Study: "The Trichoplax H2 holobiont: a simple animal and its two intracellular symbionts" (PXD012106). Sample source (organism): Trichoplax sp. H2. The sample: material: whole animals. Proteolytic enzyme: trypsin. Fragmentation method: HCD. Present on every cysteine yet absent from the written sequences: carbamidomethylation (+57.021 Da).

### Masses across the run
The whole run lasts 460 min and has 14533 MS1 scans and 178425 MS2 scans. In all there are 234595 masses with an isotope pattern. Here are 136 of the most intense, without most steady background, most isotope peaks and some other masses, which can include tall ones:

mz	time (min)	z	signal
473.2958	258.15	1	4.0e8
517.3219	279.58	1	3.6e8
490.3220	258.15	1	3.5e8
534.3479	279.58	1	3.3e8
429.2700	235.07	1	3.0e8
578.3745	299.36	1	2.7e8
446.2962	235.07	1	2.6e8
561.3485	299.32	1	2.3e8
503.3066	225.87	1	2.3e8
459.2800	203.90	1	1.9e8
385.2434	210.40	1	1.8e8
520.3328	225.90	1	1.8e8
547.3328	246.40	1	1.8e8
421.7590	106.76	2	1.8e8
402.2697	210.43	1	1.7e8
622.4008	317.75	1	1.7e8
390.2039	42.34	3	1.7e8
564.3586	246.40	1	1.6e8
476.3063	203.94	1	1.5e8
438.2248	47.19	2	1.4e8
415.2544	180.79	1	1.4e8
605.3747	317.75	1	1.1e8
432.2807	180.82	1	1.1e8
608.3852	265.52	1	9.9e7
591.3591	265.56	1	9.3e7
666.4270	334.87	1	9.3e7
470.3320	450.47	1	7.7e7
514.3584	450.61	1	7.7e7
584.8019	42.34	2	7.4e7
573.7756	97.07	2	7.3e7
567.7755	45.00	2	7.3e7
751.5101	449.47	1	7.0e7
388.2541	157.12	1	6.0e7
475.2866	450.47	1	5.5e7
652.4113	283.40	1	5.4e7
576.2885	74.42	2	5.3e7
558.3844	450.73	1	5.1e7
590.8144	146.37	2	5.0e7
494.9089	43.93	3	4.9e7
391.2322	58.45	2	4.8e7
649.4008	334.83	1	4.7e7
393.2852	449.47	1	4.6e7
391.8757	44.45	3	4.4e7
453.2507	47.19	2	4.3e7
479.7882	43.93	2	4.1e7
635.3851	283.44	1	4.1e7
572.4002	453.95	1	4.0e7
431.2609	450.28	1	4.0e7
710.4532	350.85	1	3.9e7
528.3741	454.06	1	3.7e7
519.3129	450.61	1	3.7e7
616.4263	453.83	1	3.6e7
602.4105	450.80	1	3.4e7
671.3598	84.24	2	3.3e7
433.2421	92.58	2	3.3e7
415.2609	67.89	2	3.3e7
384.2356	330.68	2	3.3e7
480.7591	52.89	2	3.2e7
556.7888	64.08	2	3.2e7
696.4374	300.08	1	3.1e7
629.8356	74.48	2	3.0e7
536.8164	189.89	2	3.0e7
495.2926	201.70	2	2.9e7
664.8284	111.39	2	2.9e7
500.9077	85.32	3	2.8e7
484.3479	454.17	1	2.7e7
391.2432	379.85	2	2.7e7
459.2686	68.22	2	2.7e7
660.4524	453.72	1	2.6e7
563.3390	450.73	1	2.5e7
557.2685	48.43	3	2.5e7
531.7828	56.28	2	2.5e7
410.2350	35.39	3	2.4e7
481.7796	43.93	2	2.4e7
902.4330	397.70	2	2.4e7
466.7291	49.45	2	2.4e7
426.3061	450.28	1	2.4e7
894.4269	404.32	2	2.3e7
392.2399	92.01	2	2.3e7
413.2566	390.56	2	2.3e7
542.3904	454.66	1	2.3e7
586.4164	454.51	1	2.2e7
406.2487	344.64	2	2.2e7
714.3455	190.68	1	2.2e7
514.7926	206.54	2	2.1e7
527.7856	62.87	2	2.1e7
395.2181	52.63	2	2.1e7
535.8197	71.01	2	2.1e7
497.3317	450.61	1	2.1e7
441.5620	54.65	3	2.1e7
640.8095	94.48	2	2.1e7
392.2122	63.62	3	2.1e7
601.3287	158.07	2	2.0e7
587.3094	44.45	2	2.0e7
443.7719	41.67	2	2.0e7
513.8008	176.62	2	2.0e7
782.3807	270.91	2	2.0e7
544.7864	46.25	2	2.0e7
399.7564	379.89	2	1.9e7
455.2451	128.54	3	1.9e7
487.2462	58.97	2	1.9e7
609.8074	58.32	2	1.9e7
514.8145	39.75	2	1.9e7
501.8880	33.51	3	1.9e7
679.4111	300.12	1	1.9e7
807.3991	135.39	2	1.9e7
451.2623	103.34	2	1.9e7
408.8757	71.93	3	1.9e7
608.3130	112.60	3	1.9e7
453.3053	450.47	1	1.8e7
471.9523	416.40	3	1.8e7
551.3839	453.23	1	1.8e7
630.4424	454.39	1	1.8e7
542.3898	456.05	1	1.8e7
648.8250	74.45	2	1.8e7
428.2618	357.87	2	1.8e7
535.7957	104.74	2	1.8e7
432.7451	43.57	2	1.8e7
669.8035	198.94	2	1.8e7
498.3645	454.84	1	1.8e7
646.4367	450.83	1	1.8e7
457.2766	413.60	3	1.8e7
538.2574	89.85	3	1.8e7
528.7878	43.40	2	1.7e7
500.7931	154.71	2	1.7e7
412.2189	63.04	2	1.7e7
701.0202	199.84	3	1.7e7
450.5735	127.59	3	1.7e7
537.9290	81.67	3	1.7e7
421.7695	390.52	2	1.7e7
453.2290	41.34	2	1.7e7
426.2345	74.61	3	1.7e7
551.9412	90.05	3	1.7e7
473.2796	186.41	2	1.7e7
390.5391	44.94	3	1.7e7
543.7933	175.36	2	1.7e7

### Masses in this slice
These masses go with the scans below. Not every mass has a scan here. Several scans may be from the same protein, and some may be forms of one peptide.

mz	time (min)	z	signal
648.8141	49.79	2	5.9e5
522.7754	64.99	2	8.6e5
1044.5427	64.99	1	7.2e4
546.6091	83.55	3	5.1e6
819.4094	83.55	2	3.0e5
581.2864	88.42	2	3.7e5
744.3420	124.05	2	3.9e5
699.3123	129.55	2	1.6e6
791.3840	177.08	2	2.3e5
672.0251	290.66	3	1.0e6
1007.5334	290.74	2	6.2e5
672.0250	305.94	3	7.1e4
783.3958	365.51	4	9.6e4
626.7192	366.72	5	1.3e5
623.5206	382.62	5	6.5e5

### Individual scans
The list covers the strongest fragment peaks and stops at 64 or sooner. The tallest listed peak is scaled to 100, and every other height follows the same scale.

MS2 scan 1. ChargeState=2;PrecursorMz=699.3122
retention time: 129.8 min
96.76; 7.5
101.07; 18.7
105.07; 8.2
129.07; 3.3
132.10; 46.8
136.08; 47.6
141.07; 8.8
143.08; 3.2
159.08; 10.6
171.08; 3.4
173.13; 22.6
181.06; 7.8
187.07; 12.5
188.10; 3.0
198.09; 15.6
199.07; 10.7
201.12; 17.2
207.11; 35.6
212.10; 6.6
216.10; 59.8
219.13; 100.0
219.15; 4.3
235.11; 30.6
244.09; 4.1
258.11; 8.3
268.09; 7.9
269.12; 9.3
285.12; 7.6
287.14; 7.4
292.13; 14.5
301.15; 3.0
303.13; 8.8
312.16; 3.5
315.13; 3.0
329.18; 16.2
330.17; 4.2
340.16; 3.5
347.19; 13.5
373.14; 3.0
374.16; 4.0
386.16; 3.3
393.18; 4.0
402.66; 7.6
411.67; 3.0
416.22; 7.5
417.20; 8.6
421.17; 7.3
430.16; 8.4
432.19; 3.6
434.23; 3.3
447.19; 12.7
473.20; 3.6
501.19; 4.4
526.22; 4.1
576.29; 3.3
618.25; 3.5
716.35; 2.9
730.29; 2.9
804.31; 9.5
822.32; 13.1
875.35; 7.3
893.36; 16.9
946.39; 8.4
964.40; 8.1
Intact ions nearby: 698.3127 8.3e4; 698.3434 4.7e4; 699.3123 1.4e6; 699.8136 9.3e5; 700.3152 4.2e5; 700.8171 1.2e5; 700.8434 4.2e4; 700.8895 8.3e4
Fragment matches:
101.07  imm. Q
129.07  internal AG
132.10  y1
136.08  imm. Y
141.07  internal SA-H2O
143.08  internal AA
159.08  internal SA
187.07  internal GE
188.10  internal SQ-CO
198.09  internal SQ-H2O
201.12  y2-H2O
207.11  a2
216.10  internal SQ
219.13  y2
235.11  b2
244.09  internal GEG
258.11  internal AGE
269.12  internal ASQ-H2O
285.12  internal SQS-H2O
287.14  internal ASQ
292.13  b3
301.15  internal SAAA
303.13  internal SQS
315.13  internal AGEG
329.18  y3-H2O
330.17  y3-NH3
347.19  y3
373.14  internal EGAD
374.16  internal ASQS
393.18  a4
416.22  y4-H2O
417.20  y4-NH3
421.17  b4
434.23  y4
576.29  y6
716.35  y8-H2O
804.31  b9-H2O
822.32  b9
875.35  b10-H2O
893.36  b10
946.39  b11-H2O
964.40  b11
Likeliest peptide: YAGEGADSAAASQSL
ID confidence: very high, 99%
Other contenders: n/a

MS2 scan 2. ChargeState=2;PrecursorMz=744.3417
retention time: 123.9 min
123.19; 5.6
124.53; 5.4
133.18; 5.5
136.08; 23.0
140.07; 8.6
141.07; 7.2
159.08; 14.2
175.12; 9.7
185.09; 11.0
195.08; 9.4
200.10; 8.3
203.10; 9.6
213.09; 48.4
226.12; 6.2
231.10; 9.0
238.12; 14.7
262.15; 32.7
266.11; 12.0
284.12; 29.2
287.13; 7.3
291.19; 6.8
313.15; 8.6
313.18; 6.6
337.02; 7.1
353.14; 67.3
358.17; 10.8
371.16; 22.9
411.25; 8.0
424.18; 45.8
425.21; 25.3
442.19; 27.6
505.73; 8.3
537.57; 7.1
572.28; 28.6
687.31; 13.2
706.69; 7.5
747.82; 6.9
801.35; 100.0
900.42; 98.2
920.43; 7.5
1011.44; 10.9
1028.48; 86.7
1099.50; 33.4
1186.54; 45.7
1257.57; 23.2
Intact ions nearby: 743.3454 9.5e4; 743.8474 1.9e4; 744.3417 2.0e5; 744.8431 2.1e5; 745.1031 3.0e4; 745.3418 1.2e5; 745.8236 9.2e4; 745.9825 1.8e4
Fragment matches:
136.08  imm. Y
141.07  internal AS-H2O
159.08  internal AS
175.12  y1
200.10  internal AQ
203.10  a2
213.09  b2-H2O
231.10  b2
262.15  y2
284.12  b3-H2O
287.13  internal SAQ
358.17  internal ASAQ
371.16  b4-H2O
425.21  y3
442.19  b5-H2O
505.73  y8-H2O++
572.28  y4
687.31  y5
801.35  y6
900.42  y7
1011.44  y8-NH3
1028.48  y8
1099.50  y9
1186.54  y10
1257.57  y11
Likeliest peptide: ETASAQVNDFYSR
ID confidence: very high, 99%
Other contenders: n/a

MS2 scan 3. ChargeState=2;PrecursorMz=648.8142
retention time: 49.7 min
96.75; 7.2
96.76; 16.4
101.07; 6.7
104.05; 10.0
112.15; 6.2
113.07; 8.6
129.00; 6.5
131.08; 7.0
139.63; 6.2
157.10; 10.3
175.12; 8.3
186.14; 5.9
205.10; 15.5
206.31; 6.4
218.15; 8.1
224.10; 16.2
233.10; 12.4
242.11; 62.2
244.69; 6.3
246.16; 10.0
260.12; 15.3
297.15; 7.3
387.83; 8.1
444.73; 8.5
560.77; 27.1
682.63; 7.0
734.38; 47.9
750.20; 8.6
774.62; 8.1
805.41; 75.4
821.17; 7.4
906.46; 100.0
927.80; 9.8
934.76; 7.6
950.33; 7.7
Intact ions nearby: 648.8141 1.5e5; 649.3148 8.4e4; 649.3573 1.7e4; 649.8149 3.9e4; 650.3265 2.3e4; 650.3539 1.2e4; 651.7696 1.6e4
Fragment matches:
104.05  imm. M
131.08  a2
175.12  y1
205.10  internal TM-CO
233.10  internal TM
242.11  b3-H2O
246.16  y2
260.12  b3
444.73  y9-H2O++
560.77  y11-H2O++
734.38  y7
805.41  y8
906.46  y9
Likeliest peptide: ASTMTASNSTVAR
ID confidence: very high, 99%
Other contenders: n/a

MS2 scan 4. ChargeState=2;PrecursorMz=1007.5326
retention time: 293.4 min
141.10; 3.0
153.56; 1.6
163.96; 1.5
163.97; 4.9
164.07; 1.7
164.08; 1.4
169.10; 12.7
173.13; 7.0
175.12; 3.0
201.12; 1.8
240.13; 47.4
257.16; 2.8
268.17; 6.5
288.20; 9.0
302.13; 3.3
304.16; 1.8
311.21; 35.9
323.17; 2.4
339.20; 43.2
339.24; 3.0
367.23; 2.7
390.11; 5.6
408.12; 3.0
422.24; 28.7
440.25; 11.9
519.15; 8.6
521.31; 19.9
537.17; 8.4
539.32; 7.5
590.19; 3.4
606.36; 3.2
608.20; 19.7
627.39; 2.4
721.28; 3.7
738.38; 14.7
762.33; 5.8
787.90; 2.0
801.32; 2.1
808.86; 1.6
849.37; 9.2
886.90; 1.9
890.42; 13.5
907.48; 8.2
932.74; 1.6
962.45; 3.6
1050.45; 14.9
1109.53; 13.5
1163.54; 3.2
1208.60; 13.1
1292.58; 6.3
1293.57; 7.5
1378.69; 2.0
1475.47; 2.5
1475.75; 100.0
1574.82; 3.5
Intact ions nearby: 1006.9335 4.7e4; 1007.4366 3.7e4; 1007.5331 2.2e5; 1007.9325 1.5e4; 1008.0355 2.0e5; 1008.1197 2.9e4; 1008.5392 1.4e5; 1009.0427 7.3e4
Fragment matches:
141.10  internal PA-CO
169.10  internal PA
173.13  a2
175.12  y1
201.12  b2
240.13  internal PAA
268.17  internal VPA
304.16  y2
339.20  internal VPAA
367.23  internal VPGI
422.24  b5-H2O
440.25  b5
521.31  b6-H2O
539.32  b6
738.38  y14++
762.33  y7
787.90  y15++
849.37  y8
907.48  y18++
962.45  y9
1109.53  y10
1208.60  y11
1378.69  y13
1475.75  y14
1574.82  y15
Likeliest peptide: TVPAAVPGIVFLSGGQSEER
ID confidence: very high, 99%
Other contenders: n/a

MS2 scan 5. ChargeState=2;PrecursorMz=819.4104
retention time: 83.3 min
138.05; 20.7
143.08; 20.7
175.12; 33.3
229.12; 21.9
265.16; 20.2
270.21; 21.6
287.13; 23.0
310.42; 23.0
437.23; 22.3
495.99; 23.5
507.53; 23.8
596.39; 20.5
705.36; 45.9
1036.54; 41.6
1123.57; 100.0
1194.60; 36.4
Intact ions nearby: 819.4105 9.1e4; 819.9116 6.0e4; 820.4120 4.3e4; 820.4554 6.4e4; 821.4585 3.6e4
Fragment matches:
175.12  y1
229.12  b2
287.13  internal NTA
705.36  y12++
1036.54  y8
1123.57  y9
Likeliest peptide: VENTASSQEEFLKR
ID confidence: high, 90%
Other contenders: n/a

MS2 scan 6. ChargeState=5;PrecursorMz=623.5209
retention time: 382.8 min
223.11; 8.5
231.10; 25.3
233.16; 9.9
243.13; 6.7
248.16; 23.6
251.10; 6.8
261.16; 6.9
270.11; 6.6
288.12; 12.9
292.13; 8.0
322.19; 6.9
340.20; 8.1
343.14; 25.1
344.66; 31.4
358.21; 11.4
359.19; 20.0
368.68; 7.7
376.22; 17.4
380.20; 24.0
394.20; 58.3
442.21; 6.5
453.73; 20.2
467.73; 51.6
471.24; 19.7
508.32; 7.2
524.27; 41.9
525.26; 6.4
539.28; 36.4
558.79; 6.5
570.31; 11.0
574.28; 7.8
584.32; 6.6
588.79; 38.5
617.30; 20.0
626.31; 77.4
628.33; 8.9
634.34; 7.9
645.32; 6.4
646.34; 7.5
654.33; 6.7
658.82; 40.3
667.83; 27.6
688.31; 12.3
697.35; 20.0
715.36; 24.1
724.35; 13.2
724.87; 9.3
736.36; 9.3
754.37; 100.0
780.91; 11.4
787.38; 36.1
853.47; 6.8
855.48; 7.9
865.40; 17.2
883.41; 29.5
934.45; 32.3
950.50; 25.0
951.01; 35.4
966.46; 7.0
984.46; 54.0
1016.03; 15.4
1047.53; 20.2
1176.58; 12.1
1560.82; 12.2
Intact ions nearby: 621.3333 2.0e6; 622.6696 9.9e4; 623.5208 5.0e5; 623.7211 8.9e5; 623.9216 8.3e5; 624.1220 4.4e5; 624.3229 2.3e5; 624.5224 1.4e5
Fragment matches:
223.11  internal SY-CO
231.10  internal TE
233.16  internal FL-CO
243.13  internal LE
248.16  y2
251.10  internal SY
261.16  internal FL
292.13  internal YQ
322.19  b3
340.20  internal KPN
343.14  internal PNM
344.66  b6++
358.21  y3-H2O
359.19  y3-NH3
368.68  y7-H2O++
376.22  y3
394.20  b7++
442.21  y8++
467.73  b8++
471.24  internal KPNM
524.27  b9++
539.28  y4
574.28  b5
588.79  b10++
617.30  b11++
626.31  y5
658.82  b12-H2O++
667.83  b12++
688.31  b6
697.35  y6
715.36  b13-H2O++
736.36  y7-H2O
754.37  y7
780.91  b14++
787.38  b7
865.40  y8-H2O
883.41  y8
934.45  b8
950.50  b17++
951.01  b17++ M+1
966.46  y9-H2O
984.46  y9
1016.03  b18++
1047.53  b9
1176.58  b10
1560.82  b14
Likeliest peptide: ALHDHNVFLEGTLLKPNMVTEGASYQTK
ID confidence: very high, 99%
Other contenders: n/a

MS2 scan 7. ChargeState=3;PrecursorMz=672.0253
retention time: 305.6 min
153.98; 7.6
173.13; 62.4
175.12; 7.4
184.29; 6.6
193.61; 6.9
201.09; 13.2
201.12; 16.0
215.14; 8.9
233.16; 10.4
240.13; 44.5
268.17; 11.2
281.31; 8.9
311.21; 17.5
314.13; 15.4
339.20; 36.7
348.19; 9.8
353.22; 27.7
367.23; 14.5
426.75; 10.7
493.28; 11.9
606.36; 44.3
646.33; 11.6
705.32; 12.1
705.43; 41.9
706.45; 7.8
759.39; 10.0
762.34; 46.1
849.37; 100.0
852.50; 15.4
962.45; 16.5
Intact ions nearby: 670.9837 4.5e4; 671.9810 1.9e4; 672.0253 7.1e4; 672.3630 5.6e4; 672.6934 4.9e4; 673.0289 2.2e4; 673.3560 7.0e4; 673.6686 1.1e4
The same neutral mass as scan 4, in a different charge state, but 12 min later. Recurring here: that scan's b2, y1, y7, y8 and y9.
Fragment matches:
173.13  a2
175.12  y1
201.12  b2
240.13  internal PAA
268.17  internal VPA
339.20  internal VPAA
348.19  internal FLS
367.23  internal VPGI
493.28  internal PAAVPG
705.32  y6
762.34  y7
849.37  y8
962.45  y9
Likeliest peptide: TVPAAVPGIVFLSGGQSEER
ID confidence: high, 90%
Other contenders: n/a

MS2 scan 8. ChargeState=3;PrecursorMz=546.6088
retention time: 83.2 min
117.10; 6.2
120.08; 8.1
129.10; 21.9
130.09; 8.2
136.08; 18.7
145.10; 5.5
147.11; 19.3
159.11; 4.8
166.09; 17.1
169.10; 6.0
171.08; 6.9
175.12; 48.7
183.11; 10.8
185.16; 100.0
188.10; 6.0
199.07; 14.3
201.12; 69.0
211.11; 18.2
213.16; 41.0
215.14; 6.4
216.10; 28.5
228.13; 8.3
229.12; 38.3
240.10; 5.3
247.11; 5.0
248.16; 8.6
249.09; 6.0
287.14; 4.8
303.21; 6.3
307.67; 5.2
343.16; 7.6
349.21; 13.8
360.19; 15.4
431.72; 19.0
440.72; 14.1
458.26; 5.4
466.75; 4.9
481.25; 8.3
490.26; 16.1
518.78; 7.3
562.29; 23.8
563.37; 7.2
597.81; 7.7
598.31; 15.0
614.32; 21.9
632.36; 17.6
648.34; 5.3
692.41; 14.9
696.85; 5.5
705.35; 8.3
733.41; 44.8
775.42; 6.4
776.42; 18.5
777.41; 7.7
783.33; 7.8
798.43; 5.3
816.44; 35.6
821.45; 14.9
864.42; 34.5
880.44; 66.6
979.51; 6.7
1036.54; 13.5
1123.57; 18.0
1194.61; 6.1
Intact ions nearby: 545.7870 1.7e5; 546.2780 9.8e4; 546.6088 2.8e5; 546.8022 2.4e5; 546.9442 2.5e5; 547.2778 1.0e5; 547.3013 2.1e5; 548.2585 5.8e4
The same neutral mass as scan 5, at another charge and at about the same time. The peaks in common include scan 5's b2, y1, y8, y9 and y12++.
Fragment matches:
120.08  imm. F
175.12  y1
201.12  a2
211.11  b2-H2O
229.12  b2
287.14  internal NTA
303.21  y2
343.16  b3
466.75  y7-NH3++
518.78  y8++
562.29  y9++
563.37  y4
597.81  y10++
648.34  y11++
692.41  y5
696.85  y12-NH3++
705.35  y12++
821.45  y6
1036.54  y8
1123.57  y9
1194.61  y10
Likeliest peptide: VENTASSQEEFLKR
ID confidence: very high, 99%
Other contenders: n/a

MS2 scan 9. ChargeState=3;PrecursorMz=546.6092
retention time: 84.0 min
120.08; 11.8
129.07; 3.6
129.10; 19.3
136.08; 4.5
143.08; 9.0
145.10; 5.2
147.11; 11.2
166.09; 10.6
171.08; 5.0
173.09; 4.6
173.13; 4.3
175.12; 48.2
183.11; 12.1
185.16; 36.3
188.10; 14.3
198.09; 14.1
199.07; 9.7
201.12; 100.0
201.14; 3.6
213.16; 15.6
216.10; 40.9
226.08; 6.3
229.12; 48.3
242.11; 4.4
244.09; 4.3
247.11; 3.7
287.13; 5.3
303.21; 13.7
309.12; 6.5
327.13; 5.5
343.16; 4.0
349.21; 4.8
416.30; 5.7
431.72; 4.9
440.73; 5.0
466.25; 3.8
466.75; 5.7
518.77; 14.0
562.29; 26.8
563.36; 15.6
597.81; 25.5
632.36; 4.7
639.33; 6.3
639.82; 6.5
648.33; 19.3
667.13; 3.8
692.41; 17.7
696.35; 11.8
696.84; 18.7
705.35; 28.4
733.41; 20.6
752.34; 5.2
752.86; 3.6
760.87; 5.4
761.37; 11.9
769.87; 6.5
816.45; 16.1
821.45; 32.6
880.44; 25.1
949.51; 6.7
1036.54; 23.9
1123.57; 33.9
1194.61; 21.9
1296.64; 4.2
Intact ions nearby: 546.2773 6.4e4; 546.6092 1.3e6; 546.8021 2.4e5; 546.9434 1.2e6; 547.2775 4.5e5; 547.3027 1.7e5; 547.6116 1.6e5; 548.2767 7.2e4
Same neutral mass as scan 5, in a different charge state. Shared peaks include scan 5's b2, y1, y8, y9 and y12++.
Fragment matches:
120.08  imm. F
145.10  internal TA-CO
173.09  internal TA
175.12  y1
188.10  internal NT-CO
198.09  internal NT-H2O
201.12  a2
216.10  internal NT
226.08  internal EN-H2O
229.12  b2
244.09  internal EN
287.13  internal NTA
303.21  y2
343.16  b3
416.30  y3
466.25  y7-H2O++
466.75  y7-NH3++
518.77  y8++
562.29  y9++
563.36  y4
597.81  y10++
639.33  y11-H2O++
639.82  y11-NH3++
648.33  y11++
692.41  y5
696.35  y12-H2O++
696.84  y12-NH3++
705.35  y12++
760.87  y13-H2O++
761.37  y13-NH3++
769.87  y13++
821.45  y6
949.51  y7
1036.54  y8
1123.57  y9
1194.61  y10
Likeliest peptide: VENTASSQEEFLKR
ID confidence: very high, 99%
Other contenders: n/a
Likely co-fragmented peptide: IVM[Oxidation]TSPVTTK, 2+, precursor 546.80. Ions: y1 147.11, b2 213.16, y3 349.21, y6 632.36, y7 733.41, y8 880.44

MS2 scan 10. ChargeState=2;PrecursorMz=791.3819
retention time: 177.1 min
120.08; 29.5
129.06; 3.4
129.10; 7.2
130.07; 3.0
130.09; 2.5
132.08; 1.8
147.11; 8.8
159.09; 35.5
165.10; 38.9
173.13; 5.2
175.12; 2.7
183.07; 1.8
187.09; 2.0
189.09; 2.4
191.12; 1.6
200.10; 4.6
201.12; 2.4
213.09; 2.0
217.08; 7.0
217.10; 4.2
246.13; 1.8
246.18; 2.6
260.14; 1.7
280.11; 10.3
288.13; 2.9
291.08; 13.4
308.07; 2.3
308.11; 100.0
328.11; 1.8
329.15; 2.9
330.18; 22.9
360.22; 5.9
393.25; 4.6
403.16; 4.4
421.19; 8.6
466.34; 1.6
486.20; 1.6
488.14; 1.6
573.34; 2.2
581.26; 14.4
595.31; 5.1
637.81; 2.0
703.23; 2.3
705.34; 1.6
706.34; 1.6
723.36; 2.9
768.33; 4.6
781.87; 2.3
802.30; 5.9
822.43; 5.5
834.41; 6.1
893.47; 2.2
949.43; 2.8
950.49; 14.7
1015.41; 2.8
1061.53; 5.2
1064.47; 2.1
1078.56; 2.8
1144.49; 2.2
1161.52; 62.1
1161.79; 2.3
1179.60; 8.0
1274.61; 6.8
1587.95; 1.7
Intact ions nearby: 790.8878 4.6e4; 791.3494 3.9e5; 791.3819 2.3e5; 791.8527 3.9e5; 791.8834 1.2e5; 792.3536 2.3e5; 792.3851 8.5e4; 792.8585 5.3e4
Fragment matches:
120.08  imm. F
129.10  y1-H2O
130.09  y1-NH3
147.11  y1
159.09  imm. W
189.09  a2
217.08  b2
246.18  y2
393.25  y3
403.16  b3
486.20  b4-H2O
595.31  y5
706.34  y6-NH3
723.36  y6
822.43  y7
893.47  y8
950.49  y9
1061.53  y10-NH3
1078.56  y10
1179.60  y11
Likeliest peptide: SEWTQGAVQSDFVK
ID confidence: very high, 99%
Other contenders: n/a

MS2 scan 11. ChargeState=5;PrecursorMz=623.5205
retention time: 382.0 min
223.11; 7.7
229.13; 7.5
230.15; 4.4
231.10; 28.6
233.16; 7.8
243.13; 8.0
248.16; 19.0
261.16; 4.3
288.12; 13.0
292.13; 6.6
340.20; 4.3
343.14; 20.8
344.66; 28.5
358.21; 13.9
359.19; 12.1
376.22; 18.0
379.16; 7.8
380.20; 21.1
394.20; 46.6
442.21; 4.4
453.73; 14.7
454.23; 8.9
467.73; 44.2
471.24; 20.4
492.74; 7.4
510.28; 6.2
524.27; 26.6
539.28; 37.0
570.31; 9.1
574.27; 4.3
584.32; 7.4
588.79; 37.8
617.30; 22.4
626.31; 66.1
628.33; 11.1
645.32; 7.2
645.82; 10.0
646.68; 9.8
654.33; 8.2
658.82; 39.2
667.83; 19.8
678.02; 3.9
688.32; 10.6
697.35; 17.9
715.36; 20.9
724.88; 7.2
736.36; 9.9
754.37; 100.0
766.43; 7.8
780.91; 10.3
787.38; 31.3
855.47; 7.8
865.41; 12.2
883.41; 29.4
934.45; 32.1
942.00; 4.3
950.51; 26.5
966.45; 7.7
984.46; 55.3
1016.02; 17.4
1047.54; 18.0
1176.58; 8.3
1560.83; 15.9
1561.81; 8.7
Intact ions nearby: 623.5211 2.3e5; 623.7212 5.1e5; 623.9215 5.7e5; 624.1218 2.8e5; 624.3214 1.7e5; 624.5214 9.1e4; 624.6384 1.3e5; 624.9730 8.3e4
The same precursor as scan 6. Shared peaks include that scan's y3, y4, y5, y6, y7, y8, y8++ and y9.
Fragment matches:
230.15  y2-H2O
231.10  internal TE
233.16  internal FL-CO
243.13  internal LE
248.16  y2
261.16  internal FL
292.13  internal YQ
340.20  internal KPN
343.14  internal PNM
344.66  b6++
358.21  y3-H2O
359.19  y3-NH3
376.22  y3
379.16  internal SYQ
394.20  b7++
442.21  y8++
467.73  b8++
471.24  internal KPNM
492.74  y9++
524.27  b9++
539.28  y4
574.27  b5
588.79  b10++
617.30  b11++
626.31  y5
658.82  b12-H2O++
667.83  b12++
688.32  b6
697.35  y6
715.36  b13-H2O++
736.36  y7-H2O
754.37  y7
780.91  b14++
787.38  b7
865.41  y8-H2O
883.41  y8
934.45  b8
942.00  b17-NH3++
950.51  b17++
966.45  y9-H2O
984.46  y9
1016.02  b18++
1047.54  b9
1176.58  b10
Likeliest peptide: ALHDHNVFLEGTLLKPNMVTEGASYQTK
ID confidence: very high, 99%
Other contenders: n/a

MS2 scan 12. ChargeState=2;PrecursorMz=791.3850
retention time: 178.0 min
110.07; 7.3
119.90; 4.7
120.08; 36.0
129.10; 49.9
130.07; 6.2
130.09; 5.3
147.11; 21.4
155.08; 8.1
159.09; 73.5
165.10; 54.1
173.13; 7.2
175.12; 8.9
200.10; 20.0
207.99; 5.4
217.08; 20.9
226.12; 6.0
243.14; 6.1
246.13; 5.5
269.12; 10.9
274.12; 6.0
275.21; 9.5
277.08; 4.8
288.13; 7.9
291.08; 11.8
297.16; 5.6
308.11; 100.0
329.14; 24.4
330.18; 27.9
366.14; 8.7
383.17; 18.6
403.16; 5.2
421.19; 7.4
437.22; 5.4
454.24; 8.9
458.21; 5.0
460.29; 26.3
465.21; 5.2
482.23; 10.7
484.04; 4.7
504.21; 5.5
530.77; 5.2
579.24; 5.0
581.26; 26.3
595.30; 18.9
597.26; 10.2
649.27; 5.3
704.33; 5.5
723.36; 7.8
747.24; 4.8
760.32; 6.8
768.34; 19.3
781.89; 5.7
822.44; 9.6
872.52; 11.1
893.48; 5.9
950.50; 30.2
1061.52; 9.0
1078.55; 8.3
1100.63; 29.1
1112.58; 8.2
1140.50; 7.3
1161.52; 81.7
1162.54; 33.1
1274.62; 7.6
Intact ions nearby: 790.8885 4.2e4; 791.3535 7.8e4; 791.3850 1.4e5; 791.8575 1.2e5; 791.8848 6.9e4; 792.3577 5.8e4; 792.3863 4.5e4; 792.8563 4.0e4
The same precursor as scan 10. Recurring here: that scan's b3, y1, y5, y6, y7, y8, y9 and y10.
Fragment matches:
120.08  imm. F
129.10  y1-H2O
130.09  y1-NH3
147.11  y1
159.09  imm. W
217.08  b2
403.16  b3
504.21  b4
530.77  y10-H2O++
595.30  y5
723.36  y6
760.32  b7
822.44  y7
893.48  y8
950.50  y9
1061.52  y10-NH3
1078.55  y10
Likeliest peptide: SEWTQGAVQSDFVK
ID confidence: high, 90%
Other contenders: n/a

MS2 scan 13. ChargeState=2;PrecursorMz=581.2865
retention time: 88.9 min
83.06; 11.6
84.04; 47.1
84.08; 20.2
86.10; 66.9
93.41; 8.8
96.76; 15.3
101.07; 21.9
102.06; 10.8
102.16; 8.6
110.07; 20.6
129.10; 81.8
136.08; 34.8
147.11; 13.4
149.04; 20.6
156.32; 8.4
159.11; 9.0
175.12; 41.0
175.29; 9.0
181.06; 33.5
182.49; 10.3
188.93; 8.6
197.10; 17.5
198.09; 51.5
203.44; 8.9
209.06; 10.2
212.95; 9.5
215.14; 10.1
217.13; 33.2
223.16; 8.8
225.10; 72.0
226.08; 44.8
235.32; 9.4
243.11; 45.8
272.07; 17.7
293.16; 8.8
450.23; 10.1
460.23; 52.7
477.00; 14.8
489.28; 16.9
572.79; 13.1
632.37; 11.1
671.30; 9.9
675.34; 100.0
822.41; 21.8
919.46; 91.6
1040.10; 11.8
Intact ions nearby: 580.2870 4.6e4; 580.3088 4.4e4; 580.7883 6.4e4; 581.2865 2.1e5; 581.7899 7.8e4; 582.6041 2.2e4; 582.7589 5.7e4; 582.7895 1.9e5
Fragment matches:
84.04  imm. E-H2O
101.07  a1
102.06  imm. E
175.12  y1
225.10  b2-H2O
226.08  b2-NH3
243.11  b2
460.23  y8++
489.28  y4
675.34  y6
822.41  y7
919.46  y8
Likeliest peptide: QNPFGENTVR
ID confidence: very high, 99%
Other contenders: n/a

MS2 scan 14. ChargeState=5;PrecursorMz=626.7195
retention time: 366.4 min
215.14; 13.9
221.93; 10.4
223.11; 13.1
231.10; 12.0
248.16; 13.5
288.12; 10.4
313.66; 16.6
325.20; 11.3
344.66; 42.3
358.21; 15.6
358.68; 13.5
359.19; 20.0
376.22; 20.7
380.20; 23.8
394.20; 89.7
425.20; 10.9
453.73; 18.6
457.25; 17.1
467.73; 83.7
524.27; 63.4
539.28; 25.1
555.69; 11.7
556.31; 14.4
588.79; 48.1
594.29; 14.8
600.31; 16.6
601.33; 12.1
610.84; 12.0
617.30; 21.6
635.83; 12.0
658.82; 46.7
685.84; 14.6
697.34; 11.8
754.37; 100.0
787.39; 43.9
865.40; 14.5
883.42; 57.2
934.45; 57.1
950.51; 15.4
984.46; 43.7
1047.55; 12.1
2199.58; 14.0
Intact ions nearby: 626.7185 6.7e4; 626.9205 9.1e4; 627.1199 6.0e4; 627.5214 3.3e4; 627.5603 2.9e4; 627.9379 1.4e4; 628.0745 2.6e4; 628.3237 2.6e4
Against scan 6, this peptide measures about 15.99 Da heavier. Shared peaks include that scan's b17++, y2, y3, y4, y6, y7, y8 and y9.
Fragment matches:
215.14  internal TL
231.10  internal TE
248.16  y2
288.12  internal EGT
313.66  y5++
344.66  b6++
358.21  y3-H2O
359.19  y3-NH3
376.22  y3
394.20  b7++
467.73  b8++
524.27  b9++
539.28  y4
588.79  b10++
617.30  b11++
658.82  b12-H2O++
697.34  y6
754.37  y7
787.39  b7
865.40  y8-H2O
883.42  y8
934.45  b8
950.51  b17++
984.46  y9
1047.55  b9
Likeliest peptide: ALHDHNVFLEGTLLKPNM[Oxidation]VTEGASYQTK
ID confidence: very high, 99%
Other contenders: n/a

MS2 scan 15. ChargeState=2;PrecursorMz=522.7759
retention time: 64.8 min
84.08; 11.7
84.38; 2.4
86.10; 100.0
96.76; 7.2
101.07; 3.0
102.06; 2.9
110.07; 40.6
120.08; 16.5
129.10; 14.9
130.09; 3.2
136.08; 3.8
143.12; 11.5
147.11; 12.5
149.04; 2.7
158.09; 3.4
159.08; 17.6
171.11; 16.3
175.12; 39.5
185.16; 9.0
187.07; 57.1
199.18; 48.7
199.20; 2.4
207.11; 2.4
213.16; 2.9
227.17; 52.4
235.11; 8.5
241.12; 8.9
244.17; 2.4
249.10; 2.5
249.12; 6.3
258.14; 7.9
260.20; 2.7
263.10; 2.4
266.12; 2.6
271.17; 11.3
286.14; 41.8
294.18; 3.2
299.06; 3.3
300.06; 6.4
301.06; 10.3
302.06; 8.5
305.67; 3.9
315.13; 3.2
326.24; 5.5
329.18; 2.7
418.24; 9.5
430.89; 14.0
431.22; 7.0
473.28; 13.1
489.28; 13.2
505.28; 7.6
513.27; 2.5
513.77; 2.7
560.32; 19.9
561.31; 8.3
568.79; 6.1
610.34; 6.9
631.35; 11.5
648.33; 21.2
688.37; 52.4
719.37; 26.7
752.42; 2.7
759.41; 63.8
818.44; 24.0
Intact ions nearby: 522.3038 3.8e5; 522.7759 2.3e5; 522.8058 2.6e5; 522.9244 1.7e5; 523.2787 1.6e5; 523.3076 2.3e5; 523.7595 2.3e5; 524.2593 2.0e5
Fragment matches:
158.09  y1-NH3
159.08  a2
175.12  y1
187.07  b2
258.14  a3
286.14  b3
418.24  y4
489.28  y5
513.77  precursor-H2O++
560.32  y6
631.35  y7
688.37  y8
759.41  y9
Likeliest peptide: DAVAGAAATAAR
ID confidence: very high, 99%
Other contenders: n/a

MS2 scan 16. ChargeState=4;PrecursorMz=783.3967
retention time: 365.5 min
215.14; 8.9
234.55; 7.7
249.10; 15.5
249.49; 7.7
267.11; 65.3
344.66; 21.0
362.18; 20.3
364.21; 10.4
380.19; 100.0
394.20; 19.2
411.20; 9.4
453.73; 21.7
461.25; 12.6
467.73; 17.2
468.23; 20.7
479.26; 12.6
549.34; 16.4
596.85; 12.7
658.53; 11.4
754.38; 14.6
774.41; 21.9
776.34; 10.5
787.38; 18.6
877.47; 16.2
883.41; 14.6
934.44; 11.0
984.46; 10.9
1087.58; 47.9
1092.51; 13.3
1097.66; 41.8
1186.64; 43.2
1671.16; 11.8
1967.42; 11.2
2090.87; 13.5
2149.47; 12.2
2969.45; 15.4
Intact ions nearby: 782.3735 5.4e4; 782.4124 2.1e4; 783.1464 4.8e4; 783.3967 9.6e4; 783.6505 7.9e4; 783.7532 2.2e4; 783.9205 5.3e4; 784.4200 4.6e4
Fragment matches:
344.66  b6++
394.20  b7++
467.73  b8++
468.23  b8++ M+1
754.38  y7
787.38  b7
883.41  y8
934.44  b8
984.46  y9
Likeliest peptide: ALHDHNVFLEGTLLKPNM[Oxidation]VTEGASYQTK isolated at M+1
ID confidence: low, 55%
Other contenders: n/a

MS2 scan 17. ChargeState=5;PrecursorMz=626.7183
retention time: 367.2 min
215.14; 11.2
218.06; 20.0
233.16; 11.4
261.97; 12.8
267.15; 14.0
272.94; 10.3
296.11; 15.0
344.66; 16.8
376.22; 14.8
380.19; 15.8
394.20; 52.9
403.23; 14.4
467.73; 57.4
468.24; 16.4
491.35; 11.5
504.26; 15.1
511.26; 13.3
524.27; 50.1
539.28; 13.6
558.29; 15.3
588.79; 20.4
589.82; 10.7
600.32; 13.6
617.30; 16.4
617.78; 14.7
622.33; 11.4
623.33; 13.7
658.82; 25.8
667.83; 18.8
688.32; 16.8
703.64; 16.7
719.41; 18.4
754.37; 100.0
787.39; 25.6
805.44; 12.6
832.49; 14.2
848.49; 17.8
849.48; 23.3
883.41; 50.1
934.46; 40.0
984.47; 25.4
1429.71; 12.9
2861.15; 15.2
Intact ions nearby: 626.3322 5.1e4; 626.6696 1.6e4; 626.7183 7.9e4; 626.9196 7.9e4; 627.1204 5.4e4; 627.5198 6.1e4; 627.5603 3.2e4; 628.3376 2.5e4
The same precursor as scan 14. The peaks in common include that scan's b8++, b9++, b10++, b11++, y3, y4, y7 and y8.
Fragment matches:
215.14  internal TL
344.66  b6++
376.22  y3
394.20  b7++
467.73  b8++
524.27  b9++
539.28  y4
588.79  b10++
617.30  b11++
658.82  b12-H2O++
667.83  b12++
688.32  b6
754.37  y7
787.39  b7
883.41  y8
934.46  b8
1429.71  b13-H2O
Likeliest peptide: ALHDHNVFLEGTLLKPNM[Oxidation]VTEGASYQTK
ID confidence: high, 90%
Other contenders: n/a

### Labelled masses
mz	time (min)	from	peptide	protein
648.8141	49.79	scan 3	ASTMTASNSTVAR	Secretory carrier-associated membrane protein (B3RRL4)
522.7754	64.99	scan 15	DAVAGAAATAAR	Secretory carrier-associated membrane protein (B3RRL4)
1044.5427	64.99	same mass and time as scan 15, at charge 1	DAVAGAAATAAR	Secretory carrier-associated membrane protein (B3RRL4)
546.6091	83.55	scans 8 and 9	VENTASSQEEFLKR	Fructose-bisphosphate aldolase (B3S803)
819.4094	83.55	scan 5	VENTASSQEEFLKR	Fructose-bisphosphate aldolase (B3S803)
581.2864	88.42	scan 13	QNPFGENTVR	Secretory carrier-associated membrane protein (B3RRL4)
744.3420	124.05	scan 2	ETASAQVNDFYSR	Secretory carrier-associated membrane protein (B3RRL4)
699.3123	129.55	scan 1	YAGEGADSAAASQSL	Fructose-bisphosphate aldolase (B3S803)
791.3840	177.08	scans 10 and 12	SEWTQGAVQSDFVK	Secretory carrier-associated membrane protein (B3RRL4)
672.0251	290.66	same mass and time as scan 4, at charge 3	TVPAAVPGIVFLSGGQSEER	Fructose-bisphosphate aldolase (B3S803)
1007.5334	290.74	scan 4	TVPAAVPGIVFLSGGQSEER	Fructose-bisphosphate aldolase (B3S803)
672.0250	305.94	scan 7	TVPAAVPGIVFLSGGQSEER	Fructose-bisphosphate aldolase (B3S803)
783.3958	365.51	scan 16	ALHDHNVFLEGTLLKPNM[Oxidation]VTEGASYQTK isolated at M+1 (uncertain)	Fructose-bisphosphate aldolase (B3S803), if the peptide is right
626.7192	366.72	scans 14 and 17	ALHDHNVFLEGTLLKPNM[Oxidation]VTEGASYQTK	Fructose-bisphosphate aldolase (B3S803)
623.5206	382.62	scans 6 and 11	ALHDHNVFLEGTLLKPNMVTEGASYQTK	Fructose-bisphosphate aldolase (B3S803)

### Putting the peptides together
- Scans 1, 4, 5, 6, 7, 8, 9, 11, 14 and 17: 4 peptides of Fructose-bisphosphate aldolase (TRIADDRAFT_38271, B3S803, Trichoplax adhaerens). These scans cover residues 213-240, 257-276, 315-328 and 340-354 of its 361 residues. Scan 16 may belong here too.
- Scans 2, 3, 10, 12, 13 and 15: 5 peptides of Secretory carrier-associated membrane protein (TRIADDRAFT_54284, B3RRL4, Trichoplax adhaerens). These scans cover residues 36-58, 96-108 and 303-328 of its 370 residues.